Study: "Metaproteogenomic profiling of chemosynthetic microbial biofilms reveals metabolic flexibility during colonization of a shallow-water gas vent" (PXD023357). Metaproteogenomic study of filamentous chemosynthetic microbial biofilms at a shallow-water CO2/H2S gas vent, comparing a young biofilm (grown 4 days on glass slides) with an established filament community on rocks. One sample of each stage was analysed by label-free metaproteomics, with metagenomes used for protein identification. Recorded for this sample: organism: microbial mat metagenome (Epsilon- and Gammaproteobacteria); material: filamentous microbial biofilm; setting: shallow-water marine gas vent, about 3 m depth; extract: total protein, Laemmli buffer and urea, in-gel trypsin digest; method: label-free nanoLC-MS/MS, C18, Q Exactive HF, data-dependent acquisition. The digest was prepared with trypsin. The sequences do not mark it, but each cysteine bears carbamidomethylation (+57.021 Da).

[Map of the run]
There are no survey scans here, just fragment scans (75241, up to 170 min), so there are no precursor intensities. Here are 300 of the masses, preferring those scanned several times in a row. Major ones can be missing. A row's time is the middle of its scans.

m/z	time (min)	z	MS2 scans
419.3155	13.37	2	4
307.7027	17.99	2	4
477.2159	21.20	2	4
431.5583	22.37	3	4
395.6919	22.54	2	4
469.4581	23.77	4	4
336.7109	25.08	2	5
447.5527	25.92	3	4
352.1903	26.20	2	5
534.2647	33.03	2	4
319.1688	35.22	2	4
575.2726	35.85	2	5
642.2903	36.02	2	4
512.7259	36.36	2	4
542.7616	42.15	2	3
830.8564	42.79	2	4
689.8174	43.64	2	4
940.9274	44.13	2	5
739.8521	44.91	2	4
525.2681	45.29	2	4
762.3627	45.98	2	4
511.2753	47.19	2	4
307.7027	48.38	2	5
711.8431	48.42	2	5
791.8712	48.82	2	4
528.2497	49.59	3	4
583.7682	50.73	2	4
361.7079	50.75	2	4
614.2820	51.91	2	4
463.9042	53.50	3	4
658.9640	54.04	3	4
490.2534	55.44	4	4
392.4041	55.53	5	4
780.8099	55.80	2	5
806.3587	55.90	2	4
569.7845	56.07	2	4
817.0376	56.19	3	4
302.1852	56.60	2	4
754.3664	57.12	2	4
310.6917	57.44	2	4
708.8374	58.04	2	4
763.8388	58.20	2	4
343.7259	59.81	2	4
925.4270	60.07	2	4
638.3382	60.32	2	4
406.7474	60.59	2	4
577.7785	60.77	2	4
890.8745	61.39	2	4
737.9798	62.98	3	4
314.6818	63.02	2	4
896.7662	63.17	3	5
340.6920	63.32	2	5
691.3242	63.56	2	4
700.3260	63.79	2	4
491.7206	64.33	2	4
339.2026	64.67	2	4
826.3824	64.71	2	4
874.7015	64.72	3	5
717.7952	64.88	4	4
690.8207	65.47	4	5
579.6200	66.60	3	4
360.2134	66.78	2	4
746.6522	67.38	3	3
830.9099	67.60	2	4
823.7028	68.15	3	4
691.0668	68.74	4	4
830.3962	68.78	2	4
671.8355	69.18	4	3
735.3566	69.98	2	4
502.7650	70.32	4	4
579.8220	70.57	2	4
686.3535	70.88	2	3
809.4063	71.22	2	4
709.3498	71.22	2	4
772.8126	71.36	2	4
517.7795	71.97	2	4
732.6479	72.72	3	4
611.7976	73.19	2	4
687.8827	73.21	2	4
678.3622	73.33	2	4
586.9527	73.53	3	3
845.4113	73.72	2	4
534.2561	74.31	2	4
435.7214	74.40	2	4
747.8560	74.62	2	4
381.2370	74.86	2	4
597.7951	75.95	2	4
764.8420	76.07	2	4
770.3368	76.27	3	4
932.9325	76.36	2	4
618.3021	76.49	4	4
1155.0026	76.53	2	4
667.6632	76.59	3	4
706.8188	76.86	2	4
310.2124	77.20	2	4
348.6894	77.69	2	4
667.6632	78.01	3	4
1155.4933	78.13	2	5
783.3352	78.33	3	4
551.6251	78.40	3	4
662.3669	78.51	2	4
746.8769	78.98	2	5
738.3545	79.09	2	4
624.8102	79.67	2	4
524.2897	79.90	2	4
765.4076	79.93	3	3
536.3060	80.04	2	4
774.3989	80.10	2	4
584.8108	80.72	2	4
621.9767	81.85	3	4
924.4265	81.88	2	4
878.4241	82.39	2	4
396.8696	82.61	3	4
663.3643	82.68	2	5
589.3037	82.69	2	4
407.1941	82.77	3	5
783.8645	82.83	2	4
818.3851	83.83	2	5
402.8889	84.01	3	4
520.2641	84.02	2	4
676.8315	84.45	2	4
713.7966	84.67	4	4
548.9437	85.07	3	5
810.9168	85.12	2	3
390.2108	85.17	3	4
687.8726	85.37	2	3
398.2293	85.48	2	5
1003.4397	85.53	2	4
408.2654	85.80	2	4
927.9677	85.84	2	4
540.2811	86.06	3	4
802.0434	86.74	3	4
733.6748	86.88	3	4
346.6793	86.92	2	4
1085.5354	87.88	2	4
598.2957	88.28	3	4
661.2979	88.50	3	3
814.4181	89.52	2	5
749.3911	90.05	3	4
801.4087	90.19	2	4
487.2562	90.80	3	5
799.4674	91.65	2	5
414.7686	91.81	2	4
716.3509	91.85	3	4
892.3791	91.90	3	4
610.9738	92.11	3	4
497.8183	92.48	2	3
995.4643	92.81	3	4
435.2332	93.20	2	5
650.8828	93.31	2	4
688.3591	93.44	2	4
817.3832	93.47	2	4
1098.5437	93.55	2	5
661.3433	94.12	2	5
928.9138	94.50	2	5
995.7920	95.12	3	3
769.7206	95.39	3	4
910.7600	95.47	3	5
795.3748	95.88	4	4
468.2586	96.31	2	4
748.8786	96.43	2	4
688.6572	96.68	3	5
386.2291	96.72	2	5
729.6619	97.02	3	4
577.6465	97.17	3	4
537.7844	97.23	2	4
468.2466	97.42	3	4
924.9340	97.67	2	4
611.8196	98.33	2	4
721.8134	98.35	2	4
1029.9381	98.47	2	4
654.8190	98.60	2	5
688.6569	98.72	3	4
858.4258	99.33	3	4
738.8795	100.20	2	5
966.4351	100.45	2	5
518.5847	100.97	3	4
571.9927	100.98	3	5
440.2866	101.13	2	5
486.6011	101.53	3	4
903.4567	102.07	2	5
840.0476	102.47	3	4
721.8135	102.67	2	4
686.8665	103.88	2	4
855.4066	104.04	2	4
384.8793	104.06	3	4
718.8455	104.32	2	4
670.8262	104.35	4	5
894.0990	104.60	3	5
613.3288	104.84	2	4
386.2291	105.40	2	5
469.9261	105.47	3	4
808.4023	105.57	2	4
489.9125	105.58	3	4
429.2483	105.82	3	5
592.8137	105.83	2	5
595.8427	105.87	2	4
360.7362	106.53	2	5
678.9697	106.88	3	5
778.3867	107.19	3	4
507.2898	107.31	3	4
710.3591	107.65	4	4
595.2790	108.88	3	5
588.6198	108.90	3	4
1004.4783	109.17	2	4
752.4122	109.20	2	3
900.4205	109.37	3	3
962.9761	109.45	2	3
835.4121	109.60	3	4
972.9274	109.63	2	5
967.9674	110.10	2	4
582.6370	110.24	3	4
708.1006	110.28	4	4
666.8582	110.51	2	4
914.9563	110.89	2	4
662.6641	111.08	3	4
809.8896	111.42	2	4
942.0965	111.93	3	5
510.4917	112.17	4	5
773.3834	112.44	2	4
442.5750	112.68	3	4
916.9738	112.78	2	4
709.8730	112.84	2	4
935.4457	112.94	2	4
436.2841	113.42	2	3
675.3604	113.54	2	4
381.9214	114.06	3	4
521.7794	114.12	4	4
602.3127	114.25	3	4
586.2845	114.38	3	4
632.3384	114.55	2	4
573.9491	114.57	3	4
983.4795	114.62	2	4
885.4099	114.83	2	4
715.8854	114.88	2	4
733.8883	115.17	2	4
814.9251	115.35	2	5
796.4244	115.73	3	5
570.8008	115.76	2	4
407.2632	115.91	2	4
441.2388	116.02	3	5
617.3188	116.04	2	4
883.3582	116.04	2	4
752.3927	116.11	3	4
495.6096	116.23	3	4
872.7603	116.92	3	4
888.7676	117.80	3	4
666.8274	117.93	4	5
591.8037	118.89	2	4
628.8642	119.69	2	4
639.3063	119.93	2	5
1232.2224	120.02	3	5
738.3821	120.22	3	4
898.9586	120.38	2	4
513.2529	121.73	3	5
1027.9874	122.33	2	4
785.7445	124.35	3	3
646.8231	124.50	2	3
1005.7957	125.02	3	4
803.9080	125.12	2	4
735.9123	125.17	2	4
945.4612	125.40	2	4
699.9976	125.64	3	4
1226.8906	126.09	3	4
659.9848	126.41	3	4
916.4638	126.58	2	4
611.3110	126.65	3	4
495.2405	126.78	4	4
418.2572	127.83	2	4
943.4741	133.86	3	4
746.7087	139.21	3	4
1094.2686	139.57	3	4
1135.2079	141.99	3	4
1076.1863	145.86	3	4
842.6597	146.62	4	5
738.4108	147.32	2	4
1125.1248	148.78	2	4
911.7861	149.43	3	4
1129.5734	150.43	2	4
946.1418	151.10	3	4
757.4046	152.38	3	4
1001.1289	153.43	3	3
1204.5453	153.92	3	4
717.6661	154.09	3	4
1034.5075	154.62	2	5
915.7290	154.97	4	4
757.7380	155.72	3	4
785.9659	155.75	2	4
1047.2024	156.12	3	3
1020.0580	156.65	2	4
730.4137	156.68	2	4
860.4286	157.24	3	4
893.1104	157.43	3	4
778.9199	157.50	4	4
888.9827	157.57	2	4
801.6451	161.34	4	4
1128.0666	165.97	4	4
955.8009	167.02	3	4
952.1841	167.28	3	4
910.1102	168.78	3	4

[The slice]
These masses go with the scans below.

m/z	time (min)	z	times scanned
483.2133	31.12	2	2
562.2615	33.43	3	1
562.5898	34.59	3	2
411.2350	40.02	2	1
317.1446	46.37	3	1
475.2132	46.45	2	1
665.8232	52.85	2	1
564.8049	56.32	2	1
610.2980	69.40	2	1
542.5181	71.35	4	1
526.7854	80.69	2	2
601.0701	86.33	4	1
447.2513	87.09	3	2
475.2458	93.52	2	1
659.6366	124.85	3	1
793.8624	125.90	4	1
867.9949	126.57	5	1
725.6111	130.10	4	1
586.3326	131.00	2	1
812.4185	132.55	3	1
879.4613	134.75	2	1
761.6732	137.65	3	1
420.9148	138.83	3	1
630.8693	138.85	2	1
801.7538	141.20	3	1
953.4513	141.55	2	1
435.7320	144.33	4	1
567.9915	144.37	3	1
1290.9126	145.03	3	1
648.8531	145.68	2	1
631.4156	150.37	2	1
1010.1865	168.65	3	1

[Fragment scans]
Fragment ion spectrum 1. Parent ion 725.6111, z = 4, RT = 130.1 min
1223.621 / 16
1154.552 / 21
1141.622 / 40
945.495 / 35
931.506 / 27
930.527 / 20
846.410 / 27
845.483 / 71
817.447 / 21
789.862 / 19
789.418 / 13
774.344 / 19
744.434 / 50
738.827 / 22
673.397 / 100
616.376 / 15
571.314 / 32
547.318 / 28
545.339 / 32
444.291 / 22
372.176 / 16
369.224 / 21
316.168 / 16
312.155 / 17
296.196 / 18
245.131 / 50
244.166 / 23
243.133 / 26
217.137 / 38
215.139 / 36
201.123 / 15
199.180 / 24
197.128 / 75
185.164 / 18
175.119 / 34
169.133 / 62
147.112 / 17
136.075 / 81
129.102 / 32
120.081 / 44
Annotated peaks: 175.119 y1, 444.291 y4, 545.339 y5, 616.376 y6, 673.397 y7, 744.434 y8, 845.483 y9, 245.131 b2, 316.168 b3, 789.862 b14++, 217.137 a2, 201.123 internal-VT, 120.081 imm. F, 136.075 imm. Y
Sequences that fit:
- IMAP[Oxidation]VDNGYKTDEQLDFVTAGATGLVR at M+2 (toss-up)
- IM[Oxidation]APVDN[Deamidated]GYKTDEQLDFVTAGATGLVR at M+1 (toss-up)

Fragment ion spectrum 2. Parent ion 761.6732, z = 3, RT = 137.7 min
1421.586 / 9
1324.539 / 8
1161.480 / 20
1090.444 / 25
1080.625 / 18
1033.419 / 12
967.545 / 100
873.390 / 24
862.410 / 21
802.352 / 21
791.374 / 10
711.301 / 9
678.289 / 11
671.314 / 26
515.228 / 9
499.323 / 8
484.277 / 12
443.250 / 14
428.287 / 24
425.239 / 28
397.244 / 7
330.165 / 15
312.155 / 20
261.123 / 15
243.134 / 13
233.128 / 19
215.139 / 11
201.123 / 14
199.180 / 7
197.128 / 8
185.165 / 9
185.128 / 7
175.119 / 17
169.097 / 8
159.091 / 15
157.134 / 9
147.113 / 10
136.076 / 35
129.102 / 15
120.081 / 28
Annotated peaks: 175.119 y1, 671.314 y5, 802.352 y6, 873.390 y7, 1033.419 y8, 1090.444 y9, 1161.480 y10, 1324.539 y11, 1421.586 y12, 711.301 y12++, 169.097 b2, 678.289 b6, 791.374 b7, 862.410 b8, 157.134 internal-LA-CO, 185.128 internal-LA, 233.128 internal-PY-CO, 261.123 internal-PY, 120.081 imm. F, 136.076 imm. Y
Sequences that fit:
- PASM[Oxidation]QFLAPYAGCAMGEYFR (near certain)

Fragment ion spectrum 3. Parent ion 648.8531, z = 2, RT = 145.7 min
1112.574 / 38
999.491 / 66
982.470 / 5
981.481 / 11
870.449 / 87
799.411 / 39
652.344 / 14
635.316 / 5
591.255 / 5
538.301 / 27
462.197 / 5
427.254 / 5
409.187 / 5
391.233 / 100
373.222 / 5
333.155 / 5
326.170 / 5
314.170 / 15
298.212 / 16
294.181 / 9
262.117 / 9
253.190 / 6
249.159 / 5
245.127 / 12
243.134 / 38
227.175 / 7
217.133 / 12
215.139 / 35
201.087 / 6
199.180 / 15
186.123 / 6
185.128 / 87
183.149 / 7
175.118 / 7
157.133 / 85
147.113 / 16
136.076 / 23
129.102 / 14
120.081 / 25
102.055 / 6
Annotated peaks: 147.113 y1, 294.181 y2, 391.233 y3, 538.301 y4, 652.344 y5, 799.411 y6, 870.449 y7, 999.491 y8, 1112.574 y9, 185.128 b2, 298.212 b3, 427.254 b4, 129.102 y1-H2O, 373.222 y3-H2O, 635.316 y5-NH3, 981.481 y8-H2O, 982.470 y8-NH3, 157.133 a2, 199.180 internal-LL-CO, 201.087 internal-EA, 215.139 internal-LE-CO, 217.133 internal-FP-CO, 227.175 internal-LL, 243.134 internal-LE, 245.127 internal-FP, 262.117 internal-FN, 314.170 internal-LEA, 333.155 internal-AFN, 409.187 internal-FNF, 462.197 internal-EAFN, 102.055 imm. E, 120.081 imm. F
Sequences that fit:
- ALLEAFNFPFK (near certain)

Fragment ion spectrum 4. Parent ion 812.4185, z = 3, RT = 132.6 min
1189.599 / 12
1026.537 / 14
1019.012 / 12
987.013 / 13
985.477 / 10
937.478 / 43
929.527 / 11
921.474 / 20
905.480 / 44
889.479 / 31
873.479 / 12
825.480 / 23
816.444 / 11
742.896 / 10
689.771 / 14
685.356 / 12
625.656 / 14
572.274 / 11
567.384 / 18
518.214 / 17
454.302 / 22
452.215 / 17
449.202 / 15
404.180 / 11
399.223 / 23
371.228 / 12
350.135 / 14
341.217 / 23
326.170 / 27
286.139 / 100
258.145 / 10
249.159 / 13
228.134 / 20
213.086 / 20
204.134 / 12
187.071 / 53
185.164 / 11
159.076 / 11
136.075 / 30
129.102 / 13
Annotated peaks: 204.134 y2, 452.215 y4, 889.479 y8, 1026.537 y9, 937.478 y16++, 1019.012 y17++, 1189.599 y20++, 187.071 b2, 286.139 b3, 399.223 b4, 129.102 y1-H2O, 825.480 y8-CH4SO, 905.480 y16-CH4SO++, 987.013 y17-CH4SO++, 159.076 a2, 258.145 a3, 371.228 a4, 213.086 internal-PD, 228.134 internal-QV, 326.170 internal-PDI, 341.217 internal-QVI, 136.075 imm. Y
Sequences that fit:
- GEVIYPDIVM[Dioxidation]IFHPQVITM[Oxidation]GK (long shot)

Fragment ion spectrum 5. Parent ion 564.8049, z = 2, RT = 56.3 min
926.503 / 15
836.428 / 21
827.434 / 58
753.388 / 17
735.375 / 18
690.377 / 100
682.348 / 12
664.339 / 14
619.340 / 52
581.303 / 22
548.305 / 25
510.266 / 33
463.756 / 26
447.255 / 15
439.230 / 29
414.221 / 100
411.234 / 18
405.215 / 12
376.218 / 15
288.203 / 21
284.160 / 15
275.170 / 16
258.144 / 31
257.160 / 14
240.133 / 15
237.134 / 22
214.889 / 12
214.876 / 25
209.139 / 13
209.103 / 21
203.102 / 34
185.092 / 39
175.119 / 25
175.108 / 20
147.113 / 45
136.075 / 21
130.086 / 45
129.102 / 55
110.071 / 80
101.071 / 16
Annotated peaks: 147.113 y1, 275.170 y2, 376.218 y3, 447.255 y4, 548.305 y5, 619.340 y6, 690.377 y7, 827.434 y8, 414.221 y8++, 926.503 y9, 463.756 y9++, 203.102 b2, 439.230 b4, 510.266 b5, 581.303 b6, 682.348 b7, 753.388 b8, 129.102 y1-H2O, 130.086 y1-NH3, 257.160 y2-H2O, 258.144 y2-NH3, 405.215 y8-H2O++, 185.092 b2-H2O, 284.160 b3-H2O, 664.339 b7-H2O, 735.375 b8-H2O, 836.428 b9-H2O, 175.108 a2, 411.234 a4, 209.103 internal-HA, 209.139 internal-VH-CO, 237.134 internal-VH, 101.071 imm. Q, 110.071 imm. H
Sequences that fit:
- TTVHAATATQK (near certain)

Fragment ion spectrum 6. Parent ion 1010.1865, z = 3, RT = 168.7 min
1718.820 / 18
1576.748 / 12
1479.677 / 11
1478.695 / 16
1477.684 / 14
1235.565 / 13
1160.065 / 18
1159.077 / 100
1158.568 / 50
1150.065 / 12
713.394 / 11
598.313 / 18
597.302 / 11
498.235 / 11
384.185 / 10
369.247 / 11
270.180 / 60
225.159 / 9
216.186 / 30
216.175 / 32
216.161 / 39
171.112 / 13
Annotated peaks: 1235.565 y10, 1477.684 y12, 1576.748 y13, 1718.820 y15, 1158.568 y21++, 171.112 b2, 270.180 b3, 369.247 b4, 713.394 b7, 1150.065 y21-NH3++, 597.302 b6-NH3, 384.185 internal-PTAN, 598.313 internal-PTANTI, 1159.077 y21++ iso1, 1478.695 y12 iso1
Sequences that fit:
- GIVVMNVPTANTIAAVELTMAHM[Oxidation]LSCVR[Methyl] (long shot)
- GIVVMNVPTANTIAAVELTM[Oxidation]AHMLSCVR[Methyl] (long shot)
- GIVVMNVPTANTIAAVE[Methyl]LTM[Oxidation]AHMLSCVR (long shot)
These differ only in where the modification sits.

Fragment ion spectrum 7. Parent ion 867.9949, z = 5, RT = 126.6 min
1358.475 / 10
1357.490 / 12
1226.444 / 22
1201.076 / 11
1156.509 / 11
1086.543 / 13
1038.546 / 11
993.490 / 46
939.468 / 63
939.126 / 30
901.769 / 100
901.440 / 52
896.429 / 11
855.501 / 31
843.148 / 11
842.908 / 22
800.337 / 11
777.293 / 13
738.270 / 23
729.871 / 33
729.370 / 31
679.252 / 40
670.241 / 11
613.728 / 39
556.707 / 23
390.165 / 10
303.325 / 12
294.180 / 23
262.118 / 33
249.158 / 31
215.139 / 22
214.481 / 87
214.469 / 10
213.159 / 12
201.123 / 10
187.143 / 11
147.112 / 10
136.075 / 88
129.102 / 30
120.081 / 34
Annotated peaks: 147.112 y1, 294.180 y2, 729.370 y12++, 1201.076 y20++, 901.440 y23+++, 939.126 y24+++, 993.490 y25+++, 777.293 b7, 556.707 b10++, 1226.444 b11, 613.728 b11++, 1357.490 b12, 679.252 b12++, 129.102 y1-H2O, 670.241 b12-H2O++, 187.143 internal-LT-CO, 201.123 internal-TV, 215.139 internal-LT, 120.081 imm. F, 136.075 imm. Y, 729.871 y12++ iso1, 901.769 y23+++ iso1, 939.468 y24+++ iso1
Sequences that fit:
- TSGHYACYGDNMYLTTVDDHEYGVKPMNCIGHIQIFK at M+1 (very likely)

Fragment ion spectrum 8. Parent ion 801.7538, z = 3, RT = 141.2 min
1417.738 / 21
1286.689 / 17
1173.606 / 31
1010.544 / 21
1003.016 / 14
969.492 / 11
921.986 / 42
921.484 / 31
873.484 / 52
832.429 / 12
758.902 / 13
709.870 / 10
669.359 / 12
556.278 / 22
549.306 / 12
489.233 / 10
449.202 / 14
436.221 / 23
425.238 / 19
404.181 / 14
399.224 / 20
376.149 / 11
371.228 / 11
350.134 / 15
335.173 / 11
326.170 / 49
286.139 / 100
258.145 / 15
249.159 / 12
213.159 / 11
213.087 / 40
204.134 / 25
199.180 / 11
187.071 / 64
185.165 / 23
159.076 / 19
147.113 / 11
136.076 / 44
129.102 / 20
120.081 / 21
Annotated peaks: 147.113 y1, 204.134 y2, 335.173 y3, 436.221 y4, 549.306 y5, 873.484 y8, 1010.544 y9, 1417.738 y12, 758.902 y13++, 921.484 y16++, 1003.016 y17++, 1173.606 y20++, 187.071 b2, 286.139 b3, 399.224 b4, 129.102 y1-H2O, 159.076 a2, 258.145 a3, 371.228 a4, 185.165 internal-VI-CO, 213.087 internal-PD, 213.159 internal-VI, 326.170 internal-PDI, 376.149 internal-YPD, 425.238 internal-PDIV, 489.233 internal-IYPD, 120.081 imm. F, 136.076 imm. Y, 921.986 y16++ iso1
Sequences that fit:
- GEVIYPDIVM[Oxidation]IFHPQVITMGK (near certain)

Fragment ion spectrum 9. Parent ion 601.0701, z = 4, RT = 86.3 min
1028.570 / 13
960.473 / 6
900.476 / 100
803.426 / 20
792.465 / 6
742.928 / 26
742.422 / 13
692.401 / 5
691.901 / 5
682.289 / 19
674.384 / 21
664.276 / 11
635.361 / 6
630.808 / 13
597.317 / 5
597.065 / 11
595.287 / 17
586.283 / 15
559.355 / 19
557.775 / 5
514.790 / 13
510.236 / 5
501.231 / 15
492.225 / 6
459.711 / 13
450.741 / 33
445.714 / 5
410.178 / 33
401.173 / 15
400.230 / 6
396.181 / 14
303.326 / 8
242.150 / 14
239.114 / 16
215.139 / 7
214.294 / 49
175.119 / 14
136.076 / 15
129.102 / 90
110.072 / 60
Annotated peaks: 175.119 y1, 559.355 y5, 674.384 y6, 803.426 y7, 900.476 y8, 450.741 y8++, 1028.570 y9, 514.790 y9++, 635.361 y12++, 691.901 y13++, 742.422 y14++, 239.114 b2, 682.289 b8, 410.178 b9++, 459.711 b10++, 510.236 b11++, 595.287 b13++, 630.808 b14++, 664.276 b8-H2O, 401.173 b9-H2O++, 501.231 b11-H2O++, 557.775 b12-H2O++, 586.283 b13-H2O++, 215.139 internal-TI, 242.150 internal-IGA, 110.072 imm. H, 692.401 y13++ iso1
Sequences that fit:
- HTGTGGGNHVTIGALKPEN[Deamidated]SALLR (near certain)

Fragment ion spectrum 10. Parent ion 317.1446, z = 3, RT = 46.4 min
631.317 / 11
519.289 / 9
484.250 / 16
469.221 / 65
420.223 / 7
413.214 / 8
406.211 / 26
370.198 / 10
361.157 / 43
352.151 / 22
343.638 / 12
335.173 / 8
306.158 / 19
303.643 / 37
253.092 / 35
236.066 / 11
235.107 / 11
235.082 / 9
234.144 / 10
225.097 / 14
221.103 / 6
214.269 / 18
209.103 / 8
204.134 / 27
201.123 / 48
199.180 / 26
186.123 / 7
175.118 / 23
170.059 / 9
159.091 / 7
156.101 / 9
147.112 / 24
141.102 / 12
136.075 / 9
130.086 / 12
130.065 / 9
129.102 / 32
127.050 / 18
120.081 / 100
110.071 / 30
Annotated peaks: 175.118 y1, 306.158 y2, 469.221 y3, 303.643 y4++, 361.157 y5++, 352.151 y5-H2O++, 201.123 a2, 110.071 imm. H, 136.075 imm. Y
Sequences that fit:
- DIDHYMR (near certain)

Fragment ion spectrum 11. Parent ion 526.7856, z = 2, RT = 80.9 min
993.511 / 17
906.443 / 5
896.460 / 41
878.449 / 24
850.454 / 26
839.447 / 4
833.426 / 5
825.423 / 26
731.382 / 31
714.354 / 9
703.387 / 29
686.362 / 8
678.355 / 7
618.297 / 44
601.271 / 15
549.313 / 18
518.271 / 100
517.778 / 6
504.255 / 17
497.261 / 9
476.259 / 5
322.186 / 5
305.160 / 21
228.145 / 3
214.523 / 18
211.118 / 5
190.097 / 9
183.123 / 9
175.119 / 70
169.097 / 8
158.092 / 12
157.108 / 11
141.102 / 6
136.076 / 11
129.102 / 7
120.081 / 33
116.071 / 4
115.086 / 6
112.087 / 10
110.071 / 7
Annotated peaks: 175.119 y1, 322.186 y2, 549.313 y4, 678.355 y5, 825.423 y6, 896.460 y7, 228.145 b2, 504.255 b4, 618.297 b5, 731.382 b6, 878.449 b7, 157.108 y1-H2O, 158.092 y1-NH3, 305.160 y2-NH3, 211.118 b2-NH3, 601.271 b5-NH3, 714.354 b6-NH3, 476.259 a4, 703.387 a6, 850.454 a7, 517.778 p-H2O++, 518.271 p-NH3++, 112.087 imm. R-NH3, 120.081 imm. F
Sequences that fit:
- RAFENIFR (near certain)

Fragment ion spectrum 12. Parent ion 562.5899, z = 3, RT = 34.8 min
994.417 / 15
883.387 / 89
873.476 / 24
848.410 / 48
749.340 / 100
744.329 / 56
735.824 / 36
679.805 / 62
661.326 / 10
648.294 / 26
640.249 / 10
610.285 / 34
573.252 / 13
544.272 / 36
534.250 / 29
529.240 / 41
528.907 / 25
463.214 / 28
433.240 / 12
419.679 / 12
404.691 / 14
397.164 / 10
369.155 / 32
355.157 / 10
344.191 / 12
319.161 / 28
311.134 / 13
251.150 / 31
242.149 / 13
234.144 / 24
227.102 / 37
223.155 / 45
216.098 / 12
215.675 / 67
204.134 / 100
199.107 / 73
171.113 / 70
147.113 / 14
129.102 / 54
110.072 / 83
Annotated peaks: 147.113 y1, 204.134 y2, 319.161 y3, 463.214 y5, 534.250 y6, 648.294 y7, 749.340 y8, 848.410 y9, 573.252 y11++, 679.805 y14++, 744.329 y15++, 528.907 y16+++, 199.107 b2, 419.679 b8++, 129.102 y1-H2O, 171.113 a2, 216.098 internal-TN, 227.102 internal-PE, 397.164 internal-VCH, 110.072 imm. H, 529.240 y16+++ iso1
Sequences that fit:
- TPEGGVCHVTNAGSN[Deamidated]GK (near certain)

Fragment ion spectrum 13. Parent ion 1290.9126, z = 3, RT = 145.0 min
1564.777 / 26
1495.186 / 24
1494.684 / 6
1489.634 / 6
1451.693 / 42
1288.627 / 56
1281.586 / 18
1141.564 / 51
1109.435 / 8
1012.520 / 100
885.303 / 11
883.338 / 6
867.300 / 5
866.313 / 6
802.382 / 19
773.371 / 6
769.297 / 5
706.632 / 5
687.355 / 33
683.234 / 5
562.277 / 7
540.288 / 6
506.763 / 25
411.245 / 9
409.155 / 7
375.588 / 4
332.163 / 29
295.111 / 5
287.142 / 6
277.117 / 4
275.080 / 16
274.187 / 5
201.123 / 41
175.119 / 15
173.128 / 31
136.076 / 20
Annotated peaks: 175.119 y1, 274.187 y2, 411.245 y3, 540.288 y4, 687.355 y5, 802.382 y6, 1012.520 y8, 506.763 y8++, 1141.564 y9, 1288.627 y10, 1451.693 y11, 1564.777 y12, 1281.586 y21++, 1494.684 y25++, 201.123 b2, 332.163 b3, 769.297 b6, 883.338 b7, 1109.435 b9, 562.277 y9-H2O++, 866.313 b7-NH3, 173.128 a2, 275.080 internal-NC, 277.117 internal-FE, 295.111 internal-MY, 409.155 internal-MYN, 136.076 imm. Y
Sequences that fit:
- SIMYNCNPETVSTDYDTSDILYFEPIDFEHVR (near certain)

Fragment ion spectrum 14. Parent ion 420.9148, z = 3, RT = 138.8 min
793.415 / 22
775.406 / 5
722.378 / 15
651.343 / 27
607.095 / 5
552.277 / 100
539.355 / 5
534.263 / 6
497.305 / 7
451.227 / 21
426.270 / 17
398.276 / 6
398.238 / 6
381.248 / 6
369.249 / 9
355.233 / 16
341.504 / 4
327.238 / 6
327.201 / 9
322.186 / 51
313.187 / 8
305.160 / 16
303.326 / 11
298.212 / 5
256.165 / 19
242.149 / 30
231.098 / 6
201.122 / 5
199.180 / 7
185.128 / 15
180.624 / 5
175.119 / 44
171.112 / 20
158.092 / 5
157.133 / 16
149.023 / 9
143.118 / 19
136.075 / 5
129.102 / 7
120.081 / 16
Annotated peaks: 175.119 y1, 322.186 y2, 451.227 y3, 552.277 y4, 651.343 y5, 722.378 y6, 793.415 y7, 171.112 b2, 242.149 b3, 355.233 b4, 539.355 b6, 158.092 y1-NH3, 305.160 y2-NH3, 534.263 y4-H2O, 775.406 y7-H2O, 143.118 a2, 327.238 a4, 157.133 internal-AI-CO, 185.128 internal-AI, 201.122 internal-VT, 231.098 internal-TE, 256.165 internal-AAI, 298.212 internal-AII, 369.249 internal-AAII, 120.081 imm. F
Sequences that fit:
- VAAIIAAVTEFR (near certain)

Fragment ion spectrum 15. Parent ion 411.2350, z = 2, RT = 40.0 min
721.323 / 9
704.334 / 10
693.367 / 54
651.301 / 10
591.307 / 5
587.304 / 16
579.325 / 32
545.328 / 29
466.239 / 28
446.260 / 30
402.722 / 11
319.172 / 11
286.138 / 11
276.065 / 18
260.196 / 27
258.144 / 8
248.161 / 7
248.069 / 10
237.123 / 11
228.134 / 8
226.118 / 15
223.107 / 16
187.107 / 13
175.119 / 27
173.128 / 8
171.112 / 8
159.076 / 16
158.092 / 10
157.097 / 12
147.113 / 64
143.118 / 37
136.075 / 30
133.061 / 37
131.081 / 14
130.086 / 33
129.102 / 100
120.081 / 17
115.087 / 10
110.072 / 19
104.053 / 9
Annotated peaks: 175.119 y1, 319.172 y3, 466.239 y4, 579.325 y5, 693.367 y6, 158.092 y1-NH3, 226.118 b2-NH3, 402.722 p-NH3++, 120.081 imm. F
Sequences that fit:
- KNIFSGR (very likely)

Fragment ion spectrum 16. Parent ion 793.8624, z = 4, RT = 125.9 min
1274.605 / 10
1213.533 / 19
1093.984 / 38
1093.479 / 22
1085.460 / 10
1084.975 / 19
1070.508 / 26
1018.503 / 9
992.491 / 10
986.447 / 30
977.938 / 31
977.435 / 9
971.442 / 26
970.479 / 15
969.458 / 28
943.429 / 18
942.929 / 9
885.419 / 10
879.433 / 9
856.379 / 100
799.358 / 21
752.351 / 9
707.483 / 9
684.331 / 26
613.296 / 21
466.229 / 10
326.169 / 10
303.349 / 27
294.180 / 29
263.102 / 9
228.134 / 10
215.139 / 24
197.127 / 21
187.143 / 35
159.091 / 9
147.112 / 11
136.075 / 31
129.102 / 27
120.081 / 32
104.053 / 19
Annotated peaks: 147.112 y1, 294.180 y2, 466.229 y4, 613.296 y5, 684.331 y6, 799.358 y7, 856.379 y8, 969.458 y9, 1070.508 y10, 971.442 b8, 885.419 b15++, 942.929 b16++, 986.447 b17++, 129.102 y1-H2O, 977.435 b17-H2O++, 977.938 b17-NH3++, 1093.479 b19-H2O++, 1093.984 b19-NH3++, 187.143 internal-TL-CO, 197.127 internal-TL-H2O, 215.139 internal-TL, 228.134 internal-LN, 263.102 internal-DF, 104.053 imm. M, 120.081 imm. F, 943.429 b16++ iso1
Sequences that fit:
- QEEREALDKLNAEQDDSMTLGDAFGDFK (very likely)

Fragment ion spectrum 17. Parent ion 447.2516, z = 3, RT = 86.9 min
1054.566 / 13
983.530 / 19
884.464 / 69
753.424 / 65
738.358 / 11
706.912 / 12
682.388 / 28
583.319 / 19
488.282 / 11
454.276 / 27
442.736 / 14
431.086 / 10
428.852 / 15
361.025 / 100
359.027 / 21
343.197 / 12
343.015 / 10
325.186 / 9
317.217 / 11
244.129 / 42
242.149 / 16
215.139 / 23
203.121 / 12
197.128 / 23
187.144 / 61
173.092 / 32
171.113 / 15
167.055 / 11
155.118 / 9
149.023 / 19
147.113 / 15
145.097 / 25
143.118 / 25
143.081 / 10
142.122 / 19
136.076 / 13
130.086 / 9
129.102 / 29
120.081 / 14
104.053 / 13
Annotated peaks: 147.113 y1, 317.217 y3, 454.276 y4, 583.319 y5, 682.388 y6, 753.424 y7, 884.464 y8, 442.736 y8++, 983.530 y9, 1054.566 y10, 215.139 b2, 129.102 y1-H2O, 130.086 y1-NH3, 197.128 b2-H2O, 187.144 a2, 143.081 internal-AA, 143.118 internal-AV-CO, 145.097 internal-TA-CO, 171.113 internal-AV, 173.092 internal-TA, 242.149 internal-AAV, 244.129 internal-TAA, 343.197 internal-TAAV, 104.053 imm. M
Sequences that fit:
- ITAAVMAVEHGLK (near certain)

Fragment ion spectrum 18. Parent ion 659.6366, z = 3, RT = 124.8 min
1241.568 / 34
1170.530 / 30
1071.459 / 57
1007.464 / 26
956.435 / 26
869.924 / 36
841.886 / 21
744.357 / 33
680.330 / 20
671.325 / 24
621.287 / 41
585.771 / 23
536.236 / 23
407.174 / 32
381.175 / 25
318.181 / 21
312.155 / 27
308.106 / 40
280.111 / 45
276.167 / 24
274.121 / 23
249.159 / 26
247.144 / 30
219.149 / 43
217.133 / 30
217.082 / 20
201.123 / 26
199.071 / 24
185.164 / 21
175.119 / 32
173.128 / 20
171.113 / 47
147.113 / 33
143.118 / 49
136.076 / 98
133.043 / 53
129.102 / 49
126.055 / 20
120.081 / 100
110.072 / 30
Annotated peaks: 147.113 y1, 680.330 y5, 956.435 y7, 1071.459 y8, 536.236 y8++, 1170.530 y9, 585.771 y9++, 1241.568 y10, 621.287 y10++, 744.357 y12++, 217.082 b2, 129.102 y1-H2O, 1007.464 y8-CH4SO, 199.071 b2-H2O, 312.155 b3-H2O, 318.181 internal-FVA, 407.174 internal-CFV, 120.081 imm. F, 133.043 imm. C(cam)
Sequences that fit:
- ESLCFVAVDFEEEM[Oxidation]KK (near certain)

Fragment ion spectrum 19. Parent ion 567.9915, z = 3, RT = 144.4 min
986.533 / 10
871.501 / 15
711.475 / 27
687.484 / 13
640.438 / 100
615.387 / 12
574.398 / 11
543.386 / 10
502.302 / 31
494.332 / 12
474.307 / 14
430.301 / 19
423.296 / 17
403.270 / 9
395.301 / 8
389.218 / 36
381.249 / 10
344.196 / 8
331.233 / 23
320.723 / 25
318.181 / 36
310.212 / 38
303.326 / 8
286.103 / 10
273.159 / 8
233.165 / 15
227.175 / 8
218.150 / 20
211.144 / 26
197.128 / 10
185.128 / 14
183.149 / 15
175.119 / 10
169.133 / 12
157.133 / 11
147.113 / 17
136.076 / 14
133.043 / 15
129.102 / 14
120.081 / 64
Annotated peaks: 147.113 y1, 218.150 y2, 331.233 y3, 430.301 y4, 543.386 y5, 640.438 y6, 320.723 y6++, 711.475 y7, 871.501 y8, 986.533 y9, 318.181 b3, 502.302 b5, 615.387 b6, 129.102 y1-H2O, 474.307 a5, 157.133 internal-IA-CO, 183.149 internal-PL-CO, 185.128 internal-IA, 211.144 internal-PL, 310.212 internal-PLV, 381.249 internal-APLV, 389.218 internal-GFIA, 423.296 internal-PLVI, 494.332 internal-PLVIA, 120.081 imm. F, 133.043 imm. C(cam)
Sequences that fit:
- IGFIALTDCAPLVIAK (near certain)

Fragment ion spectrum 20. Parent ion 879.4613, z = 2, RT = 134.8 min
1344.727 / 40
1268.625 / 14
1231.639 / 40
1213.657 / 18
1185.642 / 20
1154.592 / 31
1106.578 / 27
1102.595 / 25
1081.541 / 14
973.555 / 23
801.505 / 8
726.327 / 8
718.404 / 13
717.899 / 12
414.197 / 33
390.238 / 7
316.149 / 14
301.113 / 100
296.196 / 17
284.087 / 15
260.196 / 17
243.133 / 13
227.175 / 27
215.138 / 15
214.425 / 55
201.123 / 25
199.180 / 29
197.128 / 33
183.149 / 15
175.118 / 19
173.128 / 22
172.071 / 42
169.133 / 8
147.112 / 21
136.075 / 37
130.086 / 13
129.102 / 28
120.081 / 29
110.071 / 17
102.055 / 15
Annotated peaks: no assignments
Sequences that fit: unidentified

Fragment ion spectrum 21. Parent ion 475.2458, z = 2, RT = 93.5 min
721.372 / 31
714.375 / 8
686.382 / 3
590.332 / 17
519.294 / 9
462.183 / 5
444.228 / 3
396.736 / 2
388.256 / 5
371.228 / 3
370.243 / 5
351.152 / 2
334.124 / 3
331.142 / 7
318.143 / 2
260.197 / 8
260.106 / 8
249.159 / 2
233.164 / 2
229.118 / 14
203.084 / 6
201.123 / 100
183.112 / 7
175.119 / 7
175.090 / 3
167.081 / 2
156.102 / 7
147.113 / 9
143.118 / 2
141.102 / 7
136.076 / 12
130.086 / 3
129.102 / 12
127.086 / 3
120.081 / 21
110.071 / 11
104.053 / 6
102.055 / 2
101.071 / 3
Annotated peaks: 147.113 y1, 260.197 y2, 388.256 y3, 519.294 y4, 590.332 y5, 721.372 y6, 229.118 b2, 129.102 y1-H2O, 130.086 y1-NH3, 370.243 y3-H2O, 371.228 y3-NH3, 201.123 a2, 175.090 internal-MA-CO, 203.084 internal-MA, 260.106 internal-MQ, 331.142 internal-AMQ, 334.124 internal-MAM, 444.228 internal-AMQL, 462.183 internal-MAMQ, 101.071 imm. Q, 104.053 imm. M
Sequences that fit:
- DIMAMQLK (near certain)

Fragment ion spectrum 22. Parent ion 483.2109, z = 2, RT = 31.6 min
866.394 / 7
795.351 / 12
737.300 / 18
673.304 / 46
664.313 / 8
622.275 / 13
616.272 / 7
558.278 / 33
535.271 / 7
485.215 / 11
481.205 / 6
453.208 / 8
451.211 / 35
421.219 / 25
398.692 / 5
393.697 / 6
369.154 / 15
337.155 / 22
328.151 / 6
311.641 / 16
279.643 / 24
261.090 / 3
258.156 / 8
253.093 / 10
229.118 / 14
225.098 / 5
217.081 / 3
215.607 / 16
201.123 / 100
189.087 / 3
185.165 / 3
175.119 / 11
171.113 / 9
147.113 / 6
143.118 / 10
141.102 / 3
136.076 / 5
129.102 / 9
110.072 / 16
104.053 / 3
Compared with scan 10, this peptide measures about 16.00 Da heavier. Recurring here: scan 10's y1. Shifted by that mass, divided by the ion's charge: scan 10's y3 to 485.215, y4++ to 311.641, y5++ to 369.154.
Annotated peaks: 175.119 y1, 485.215 y3, 622.275 y4, 311.641 y4++, 737.300 y5, 369.154 y5++, 229.118 b2, 481.205 b4, 258.156 y2-CH4SO, 421.219 y3-CH4SO, 558.278 y4-CH4SO, 279.643 y4-CH4SO++, 673.304 y5-CH4SO, 337.155 y5-CH4SO++, 201.123 a2, 453.208 a4, 451.211 p-CH4SO++, 225.098 internal-DH-CO, 253.093 internal-DH, 104.053 imm. M, 110.072 imm. H, 136.076 imm. Y
Sequences that fit:
- DIDHYM[Oxidation]R (very likely)

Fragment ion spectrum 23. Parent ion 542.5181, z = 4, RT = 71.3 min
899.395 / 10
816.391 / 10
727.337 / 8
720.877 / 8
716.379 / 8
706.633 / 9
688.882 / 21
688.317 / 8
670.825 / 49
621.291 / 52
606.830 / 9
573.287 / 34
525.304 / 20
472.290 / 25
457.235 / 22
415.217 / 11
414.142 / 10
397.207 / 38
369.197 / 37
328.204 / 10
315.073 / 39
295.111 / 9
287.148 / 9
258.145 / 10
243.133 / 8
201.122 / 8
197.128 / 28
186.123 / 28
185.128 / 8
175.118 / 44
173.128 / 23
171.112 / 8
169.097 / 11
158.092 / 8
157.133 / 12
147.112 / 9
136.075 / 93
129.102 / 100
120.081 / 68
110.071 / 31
Annotated peaks: 175.118 y1, 369.197 y3, 573.287 y5, 287.148 y5++, 688.317 y6, 621.291 y11++, 670.825 y12++, 816.391 y14++, 158.092 y1-NH3, 186.123 b3-H2O++, 472.290 b4-CH4SO, 295.111 internal-FM[Oxidation], 110.071 imm. H, 120.081 imm. F, 136.075 imm. Y
Sequences that fit:
- KLFM[Oxidation]YQVGRPNEN[Deamidated]GFGHR (very likely)

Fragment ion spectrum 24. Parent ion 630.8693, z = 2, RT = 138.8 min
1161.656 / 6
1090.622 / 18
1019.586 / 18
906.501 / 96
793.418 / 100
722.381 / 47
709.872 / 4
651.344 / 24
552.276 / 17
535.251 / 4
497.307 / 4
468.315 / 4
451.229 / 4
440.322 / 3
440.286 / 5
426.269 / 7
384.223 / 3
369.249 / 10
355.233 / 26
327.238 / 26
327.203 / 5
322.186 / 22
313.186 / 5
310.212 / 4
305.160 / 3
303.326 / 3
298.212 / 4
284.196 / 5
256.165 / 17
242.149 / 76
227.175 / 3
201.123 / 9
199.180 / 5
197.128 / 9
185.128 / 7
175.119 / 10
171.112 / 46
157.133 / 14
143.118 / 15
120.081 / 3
The same neutral mass as scan 14, at another charge and at about the same time. Shared peaks include that scan's b4, y1, y2, y3, y4, y5, y6 and y7.
Annotated peaks: 175.119 y1, 322.186 y2, 451.229 y3, 552.276 y4, 651.344 y5, 722.381 y6, 793.418 y7, 906.501 y8, 1019.586 y9, 1090.622 y10, 1161.656 y11, 171.112 b2, 242.149 b3, 355.233 b4, 468.315 b5, 305.160 y2-NH3, 535.251 y4-NH3, 143.118 a2, 327.238 a4, 440.322 a5, 157.133 internal-AI-CO, 185.128 internal-AI, 199.180 internal-II-CO, 201.123 internal-VT, 227.175 internal-II, 256.165 internal-AAI, 298.212 internal-AII, 369.249 internal-AAII, 120.081 imm. F
Sequences that fit:
- VAAIIAAVTEFR (near certain)

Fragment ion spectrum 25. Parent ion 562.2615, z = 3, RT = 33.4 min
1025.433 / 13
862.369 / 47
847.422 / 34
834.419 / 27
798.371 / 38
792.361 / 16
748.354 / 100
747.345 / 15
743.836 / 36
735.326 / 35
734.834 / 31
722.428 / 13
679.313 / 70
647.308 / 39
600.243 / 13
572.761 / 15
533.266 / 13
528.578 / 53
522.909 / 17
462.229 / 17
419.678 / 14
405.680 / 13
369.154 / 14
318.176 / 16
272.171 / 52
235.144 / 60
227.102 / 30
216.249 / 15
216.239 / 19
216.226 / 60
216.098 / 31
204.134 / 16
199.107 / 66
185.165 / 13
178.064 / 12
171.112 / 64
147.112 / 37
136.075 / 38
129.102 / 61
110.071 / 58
Compared with scan 12, the neutral mass is about 0.99 Da lighter. Shared peaks include that scan's b2, b8++, y1 and y2. Moved by the same mass: that scan's y3 to 318.176, y5 to 462.229, y6 to 533.266, y7 to 647.308, y8 to 748.354.
Annotated peaks: 147.112 y1, 204.134 y2, 318.176 y3, 462.229 y5, 533.266 y6, 647.308 y7, 748.354 y8, 847.422 y9, 572.761 y11++, 679.313 y14++, 743.836 y15++, 792.361 y16++, 528.578 y16+++, 199.107 b2, 419.678 b8++, 129.102 y1-H2O, 734.834 y15-H2O++, 735.326 y15-NH3++, 171.112 a2, 216.098 internal-TN, 227.102 internal-PE, 600.243 internal-PEGGVC, 110.071 imm. H
Sequences that fit:
- TPEGGVCHVTNAGSNGK (near certain)

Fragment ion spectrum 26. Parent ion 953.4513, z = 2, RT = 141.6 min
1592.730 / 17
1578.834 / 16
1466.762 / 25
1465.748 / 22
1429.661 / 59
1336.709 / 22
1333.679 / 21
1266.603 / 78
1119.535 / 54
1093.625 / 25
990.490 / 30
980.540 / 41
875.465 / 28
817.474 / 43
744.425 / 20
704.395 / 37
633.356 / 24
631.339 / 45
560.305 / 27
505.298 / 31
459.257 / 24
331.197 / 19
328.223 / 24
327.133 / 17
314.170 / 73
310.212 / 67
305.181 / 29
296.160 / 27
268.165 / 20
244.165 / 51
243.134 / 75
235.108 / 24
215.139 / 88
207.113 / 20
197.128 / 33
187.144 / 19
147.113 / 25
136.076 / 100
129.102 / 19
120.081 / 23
Annotated peaks: 147.113 y1, 244.165 y2, 331.197 y3, 459.257 y5, 560.305 y6, 631.339 y7, 744.425 y8, 875.465 y9, 990.490 y10, 1119.535 y11, 1266.603 y12, 1429.661 y13, 1592.730 y14, 243.134 b2, 314.170 b3, 129.102 y1-H2O, 296.160 b3-H2O, 215.139 a2, 207.113 internal-AY-CO, 235.108 internal-AY, 327.133 internal-YY, 120.081 imm. F, 136.076 imm. Y
Sequences that fit:
- ELAYYFEDMLATGASPK (near certain)

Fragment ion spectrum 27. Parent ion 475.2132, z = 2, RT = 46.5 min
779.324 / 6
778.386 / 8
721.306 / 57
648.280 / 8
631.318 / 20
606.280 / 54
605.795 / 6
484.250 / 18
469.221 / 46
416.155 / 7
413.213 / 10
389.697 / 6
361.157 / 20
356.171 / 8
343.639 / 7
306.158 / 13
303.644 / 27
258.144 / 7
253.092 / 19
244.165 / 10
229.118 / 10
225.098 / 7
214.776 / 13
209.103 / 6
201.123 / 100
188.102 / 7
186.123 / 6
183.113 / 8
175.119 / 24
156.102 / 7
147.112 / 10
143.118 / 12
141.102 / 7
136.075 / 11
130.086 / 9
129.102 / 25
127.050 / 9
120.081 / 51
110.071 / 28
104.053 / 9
Same neutral mass as scan 10, at another charge and at about the same time. The peaks in common include scan 10's y1, y2, y3, y4++ and y5++.
Annotated peaks: 175.119 y1, 306.158 y2, 469.221 y3, 606.280 y4, 303.644 y4++, 721.306 y5, 361.157 y5++, 229.118 b2, 201.123 a2, 225.098 internal-DH-CO, 253.092 internal-DH, 416.155 internal-DHY, 104.053 imm. M, 110.071 imm. H, 136.075 imm. Y
Sequences that fit:
- DIDHYMR (very likely)

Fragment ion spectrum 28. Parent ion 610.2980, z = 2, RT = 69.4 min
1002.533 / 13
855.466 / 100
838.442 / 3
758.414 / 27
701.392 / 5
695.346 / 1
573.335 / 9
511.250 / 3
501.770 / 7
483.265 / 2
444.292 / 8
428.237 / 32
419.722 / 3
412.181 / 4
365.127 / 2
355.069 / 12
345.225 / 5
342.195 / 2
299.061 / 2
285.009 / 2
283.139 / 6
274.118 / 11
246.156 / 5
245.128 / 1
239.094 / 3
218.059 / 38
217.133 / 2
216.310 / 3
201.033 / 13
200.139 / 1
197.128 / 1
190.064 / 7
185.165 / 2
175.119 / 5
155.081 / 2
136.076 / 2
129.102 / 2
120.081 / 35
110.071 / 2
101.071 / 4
Annotated peaks: 175.119 y1, 246.156 y2, 345.225 y3, 444.292 y4, 573.335 y5, 701.392 y6, 758.414 y7, 855.466 y8, 428.237 y8++, 1002.533 y9, 501.770 y9++, 218.059 b2, 365.127 b3, 342.195 y6-H2O++, 838.442 y8-NH3, 419.722 y8-NH3++, 190.064 a2, 155.081 internal-PG, 217.133 internal-FP-CO, 245.128 internal-FP, 283.139 internal-PGQ, 412.181 internal-PGQE, 511.250 internal-PGQEV, 101.071 imm. Q, 120.081 imm. F
Sequences that fit:
- GCFPGQEVVAR (near certain)

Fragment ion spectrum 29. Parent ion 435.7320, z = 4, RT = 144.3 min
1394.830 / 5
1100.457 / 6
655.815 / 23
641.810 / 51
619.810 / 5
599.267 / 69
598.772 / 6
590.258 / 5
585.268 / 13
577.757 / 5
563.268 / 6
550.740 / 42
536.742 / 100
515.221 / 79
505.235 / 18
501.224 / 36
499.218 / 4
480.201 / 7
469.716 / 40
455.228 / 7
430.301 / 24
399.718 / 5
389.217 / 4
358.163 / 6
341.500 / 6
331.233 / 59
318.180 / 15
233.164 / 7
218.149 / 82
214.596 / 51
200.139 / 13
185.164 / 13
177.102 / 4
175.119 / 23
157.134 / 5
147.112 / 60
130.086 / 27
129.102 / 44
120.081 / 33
Relative to scan 19, the neutral mass is about 37.95 Da heavier. The peaks in common include that scan's b3, y1, y2, y3 and y4.
Annotated peaks: 147.112 y1, 218.149 y2, 331.233 y3, 430.301 y4, 563.268 y10++, 619.810 y11++, 318.180 b3, 129.102 y1-H2O, 130.086 y1-NH3, 200.139 y2-H2O, 389.217 internal-GFIA, 120.081 imm. F
Sequences that fit:
- IGFIALTDCAPLVIAK and a calcium ion in place of two protons (+37.947 Da), position not fixed by the fragments (very likely)

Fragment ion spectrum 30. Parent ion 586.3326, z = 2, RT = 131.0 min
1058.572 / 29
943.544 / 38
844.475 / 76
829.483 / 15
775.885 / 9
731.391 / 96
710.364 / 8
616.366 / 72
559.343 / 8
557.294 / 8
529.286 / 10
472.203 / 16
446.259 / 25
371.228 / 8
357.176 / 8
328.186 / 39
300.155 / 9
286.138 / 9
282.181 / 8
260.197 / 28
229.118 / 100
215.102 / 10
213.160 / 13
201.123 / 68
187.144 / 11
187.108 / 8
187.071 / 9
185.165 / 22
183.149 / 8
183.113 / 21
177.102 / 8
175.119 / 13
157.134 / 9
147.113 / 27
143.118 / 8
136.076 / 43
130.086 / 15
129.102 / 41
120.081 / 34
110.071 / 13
Annotated peaks: 147.113 y1, 260.197 y2, 446.259 y4, 559.343 y5, 616.366 y6, 731.391 y7, 844.475 y8, 943.544 y9, 1058.572 y10, 229.118 b2, 328.186 b3, 129.102 y1-H2O, 130.086 y1-NH3, 201.123 a2, 185.165 internal-VL-CO, 187.071 internal-DA, 187.108 internal-DV-CO, 213.160 internal-VL, 215.102 internal-DV, 286.138 internal-LDG, 300.155 internal-IDA, 357.176 internal-GIDA
Sequences that fit:
- LDVLDGIDAIK (near certain)

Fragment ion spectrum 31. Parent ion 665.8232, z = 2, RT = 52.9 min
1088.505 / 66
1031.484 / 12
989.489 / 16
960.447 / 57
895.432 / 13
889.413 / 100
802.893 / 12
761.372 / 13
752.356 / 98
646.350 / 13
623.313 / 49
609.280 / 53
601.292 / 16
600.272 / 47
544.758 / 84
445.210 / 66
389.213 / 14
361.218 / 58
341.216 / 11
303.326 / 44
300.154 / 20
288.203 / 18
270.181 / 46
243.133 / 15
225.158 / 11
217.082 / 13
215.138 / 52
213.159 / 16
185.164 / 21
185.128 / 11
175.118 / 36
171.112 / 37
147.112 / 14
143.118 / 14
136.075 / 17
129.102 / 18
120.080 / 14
Annotated peaks: 175.118 y1, 361.218 y3, 623.313 y5, 752.356 y6, 889.413 y7, 445.210 y7++, 960.447 y8, 1031.484 y9, 1088.505 y10, 544.758 y10++, 609.280 y11++, 243.133 b2, 300.154 b3, 600.272 y11-H2O++, 215.138 a2, 120.080 imm. F
Sequences that fit:
- IEGAAHEFDSVR (near certain)

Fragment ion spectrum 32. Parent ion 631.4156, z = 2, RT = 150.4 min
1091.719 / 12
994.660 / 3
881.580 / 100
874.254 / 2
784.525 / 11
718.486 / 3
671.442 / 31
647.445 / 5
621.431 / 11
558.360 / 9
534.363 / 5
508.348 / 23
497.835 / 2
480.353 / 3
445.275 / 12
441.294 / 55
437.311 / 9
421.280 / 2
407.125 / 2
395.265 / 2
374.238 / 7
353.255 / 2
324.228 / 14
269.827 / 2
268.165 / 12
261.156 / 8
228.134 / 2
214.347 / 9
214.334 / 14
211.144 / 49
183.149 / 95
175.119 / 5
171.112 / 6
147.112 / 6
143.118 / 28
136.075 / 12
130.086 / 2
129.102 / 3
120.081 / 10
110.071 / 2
Annotated peaks: 147.112 y1, 261.156 y2, 374.238 y3, 445.275 y4, 558.360 y5, 671.442 y6, 784.525 y7, 881.580 y8, 441.294 y8++, 994.660 y9, 497.835 y9++, 1091.719 y10, 171.112 b2, 268.165 b3, 129.102 y1-H2O, 130.086 y1-NH3, 143.118 a2, 183.149 internal-IP-CO, 211.144 internal-IP, 228.134 internal-IN, 324.228 internal-IPL, 421.280 internal-IPLP, 437.311 internal-LPLL, 508.348 internal-PLLIA, 534.363 internal-PLPLL, 621.431 internal-PLLIAI, 647.445 internal-PLPLLI
Sequences that fit:
- GIPLPLLIAINK (near certain)

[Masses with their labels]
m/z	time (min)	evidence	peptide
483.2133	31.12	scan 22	DIDHYM[Oxidation]R
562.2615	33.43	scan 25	TPEGGVCHVTNAGSNGK
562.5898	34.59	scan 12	TPEGGVCHVTNAGSN[Deamidated]GK
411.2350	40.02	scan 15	KNIFSGR
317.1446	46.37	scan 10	DIDHYMR
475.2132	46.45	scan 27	DIDHYMR
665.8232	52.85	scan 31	IEGAAHEFDSVR
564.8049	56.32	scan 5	TTVHAATATQK
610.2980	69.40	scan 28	GCFPGQEVVAR
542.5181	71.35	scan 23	KLFM[Oxidation]YQVGRPNEN[Deamidated]GFGHR
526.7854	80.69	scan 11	RAFENIFR
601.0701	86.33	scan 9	HTGTGGGNHVTIGALKPEN[Deamidated]SALLR
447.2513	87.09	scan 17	ITAAVMAVEHGLK
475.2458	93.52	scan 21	DIMAMQLK
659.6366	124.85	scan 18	ESLCFVAVDFEEEM[Oxidation]KK
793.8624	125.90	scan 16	QEEREALDKLNAEQDDSMTLGDAFGDFK
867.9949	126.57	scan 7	TSGHYACYGDNMYLTTVDDHEYGVKPMNCIGHIQIFK at M+1
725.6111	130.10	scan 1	IMAP[Oxidation]VDNGYKTDEQLDFVTAGATGLVR at M+2 (modification uncertain)
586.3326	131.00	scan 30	LDVLDGIDAIK
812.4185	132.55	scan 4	GEVIYPDIVM[Dioxidation]IFHPQVITM[Oxidation]GK (only a guess)
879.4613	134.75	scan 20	no label
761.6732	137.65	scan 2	PASM[Oxidation]QFLAPYAGCAMGEYFR
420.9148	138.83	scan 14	VAAIIAAVTEFR
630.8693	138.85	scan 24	VAAIIAAVTEFR
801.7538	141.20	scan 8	GEVIYPDIVM[Oxidation]IFHPQVITMGK
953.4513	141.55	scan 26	ELAYYFEDMLATGASPK
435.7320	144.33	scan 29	IGFIALTDCAPLVIAK + a calcium ion in place of two protons (+37.947 Da) (site open)
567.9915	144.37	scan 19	IGFIALTDCAPLVIAK
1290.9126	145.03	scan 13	SIMYNCNPETVSTDYDTSDILYFEPIDFEHVR
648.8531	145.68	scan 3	ALLEAFNFPFK
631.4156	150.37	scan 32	GIPLPLLIAINK
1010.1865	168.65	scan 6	GIVVMNVPTANTIAAVELTMAHM[Oxidation]LSCVR[Methyl] (only a guess)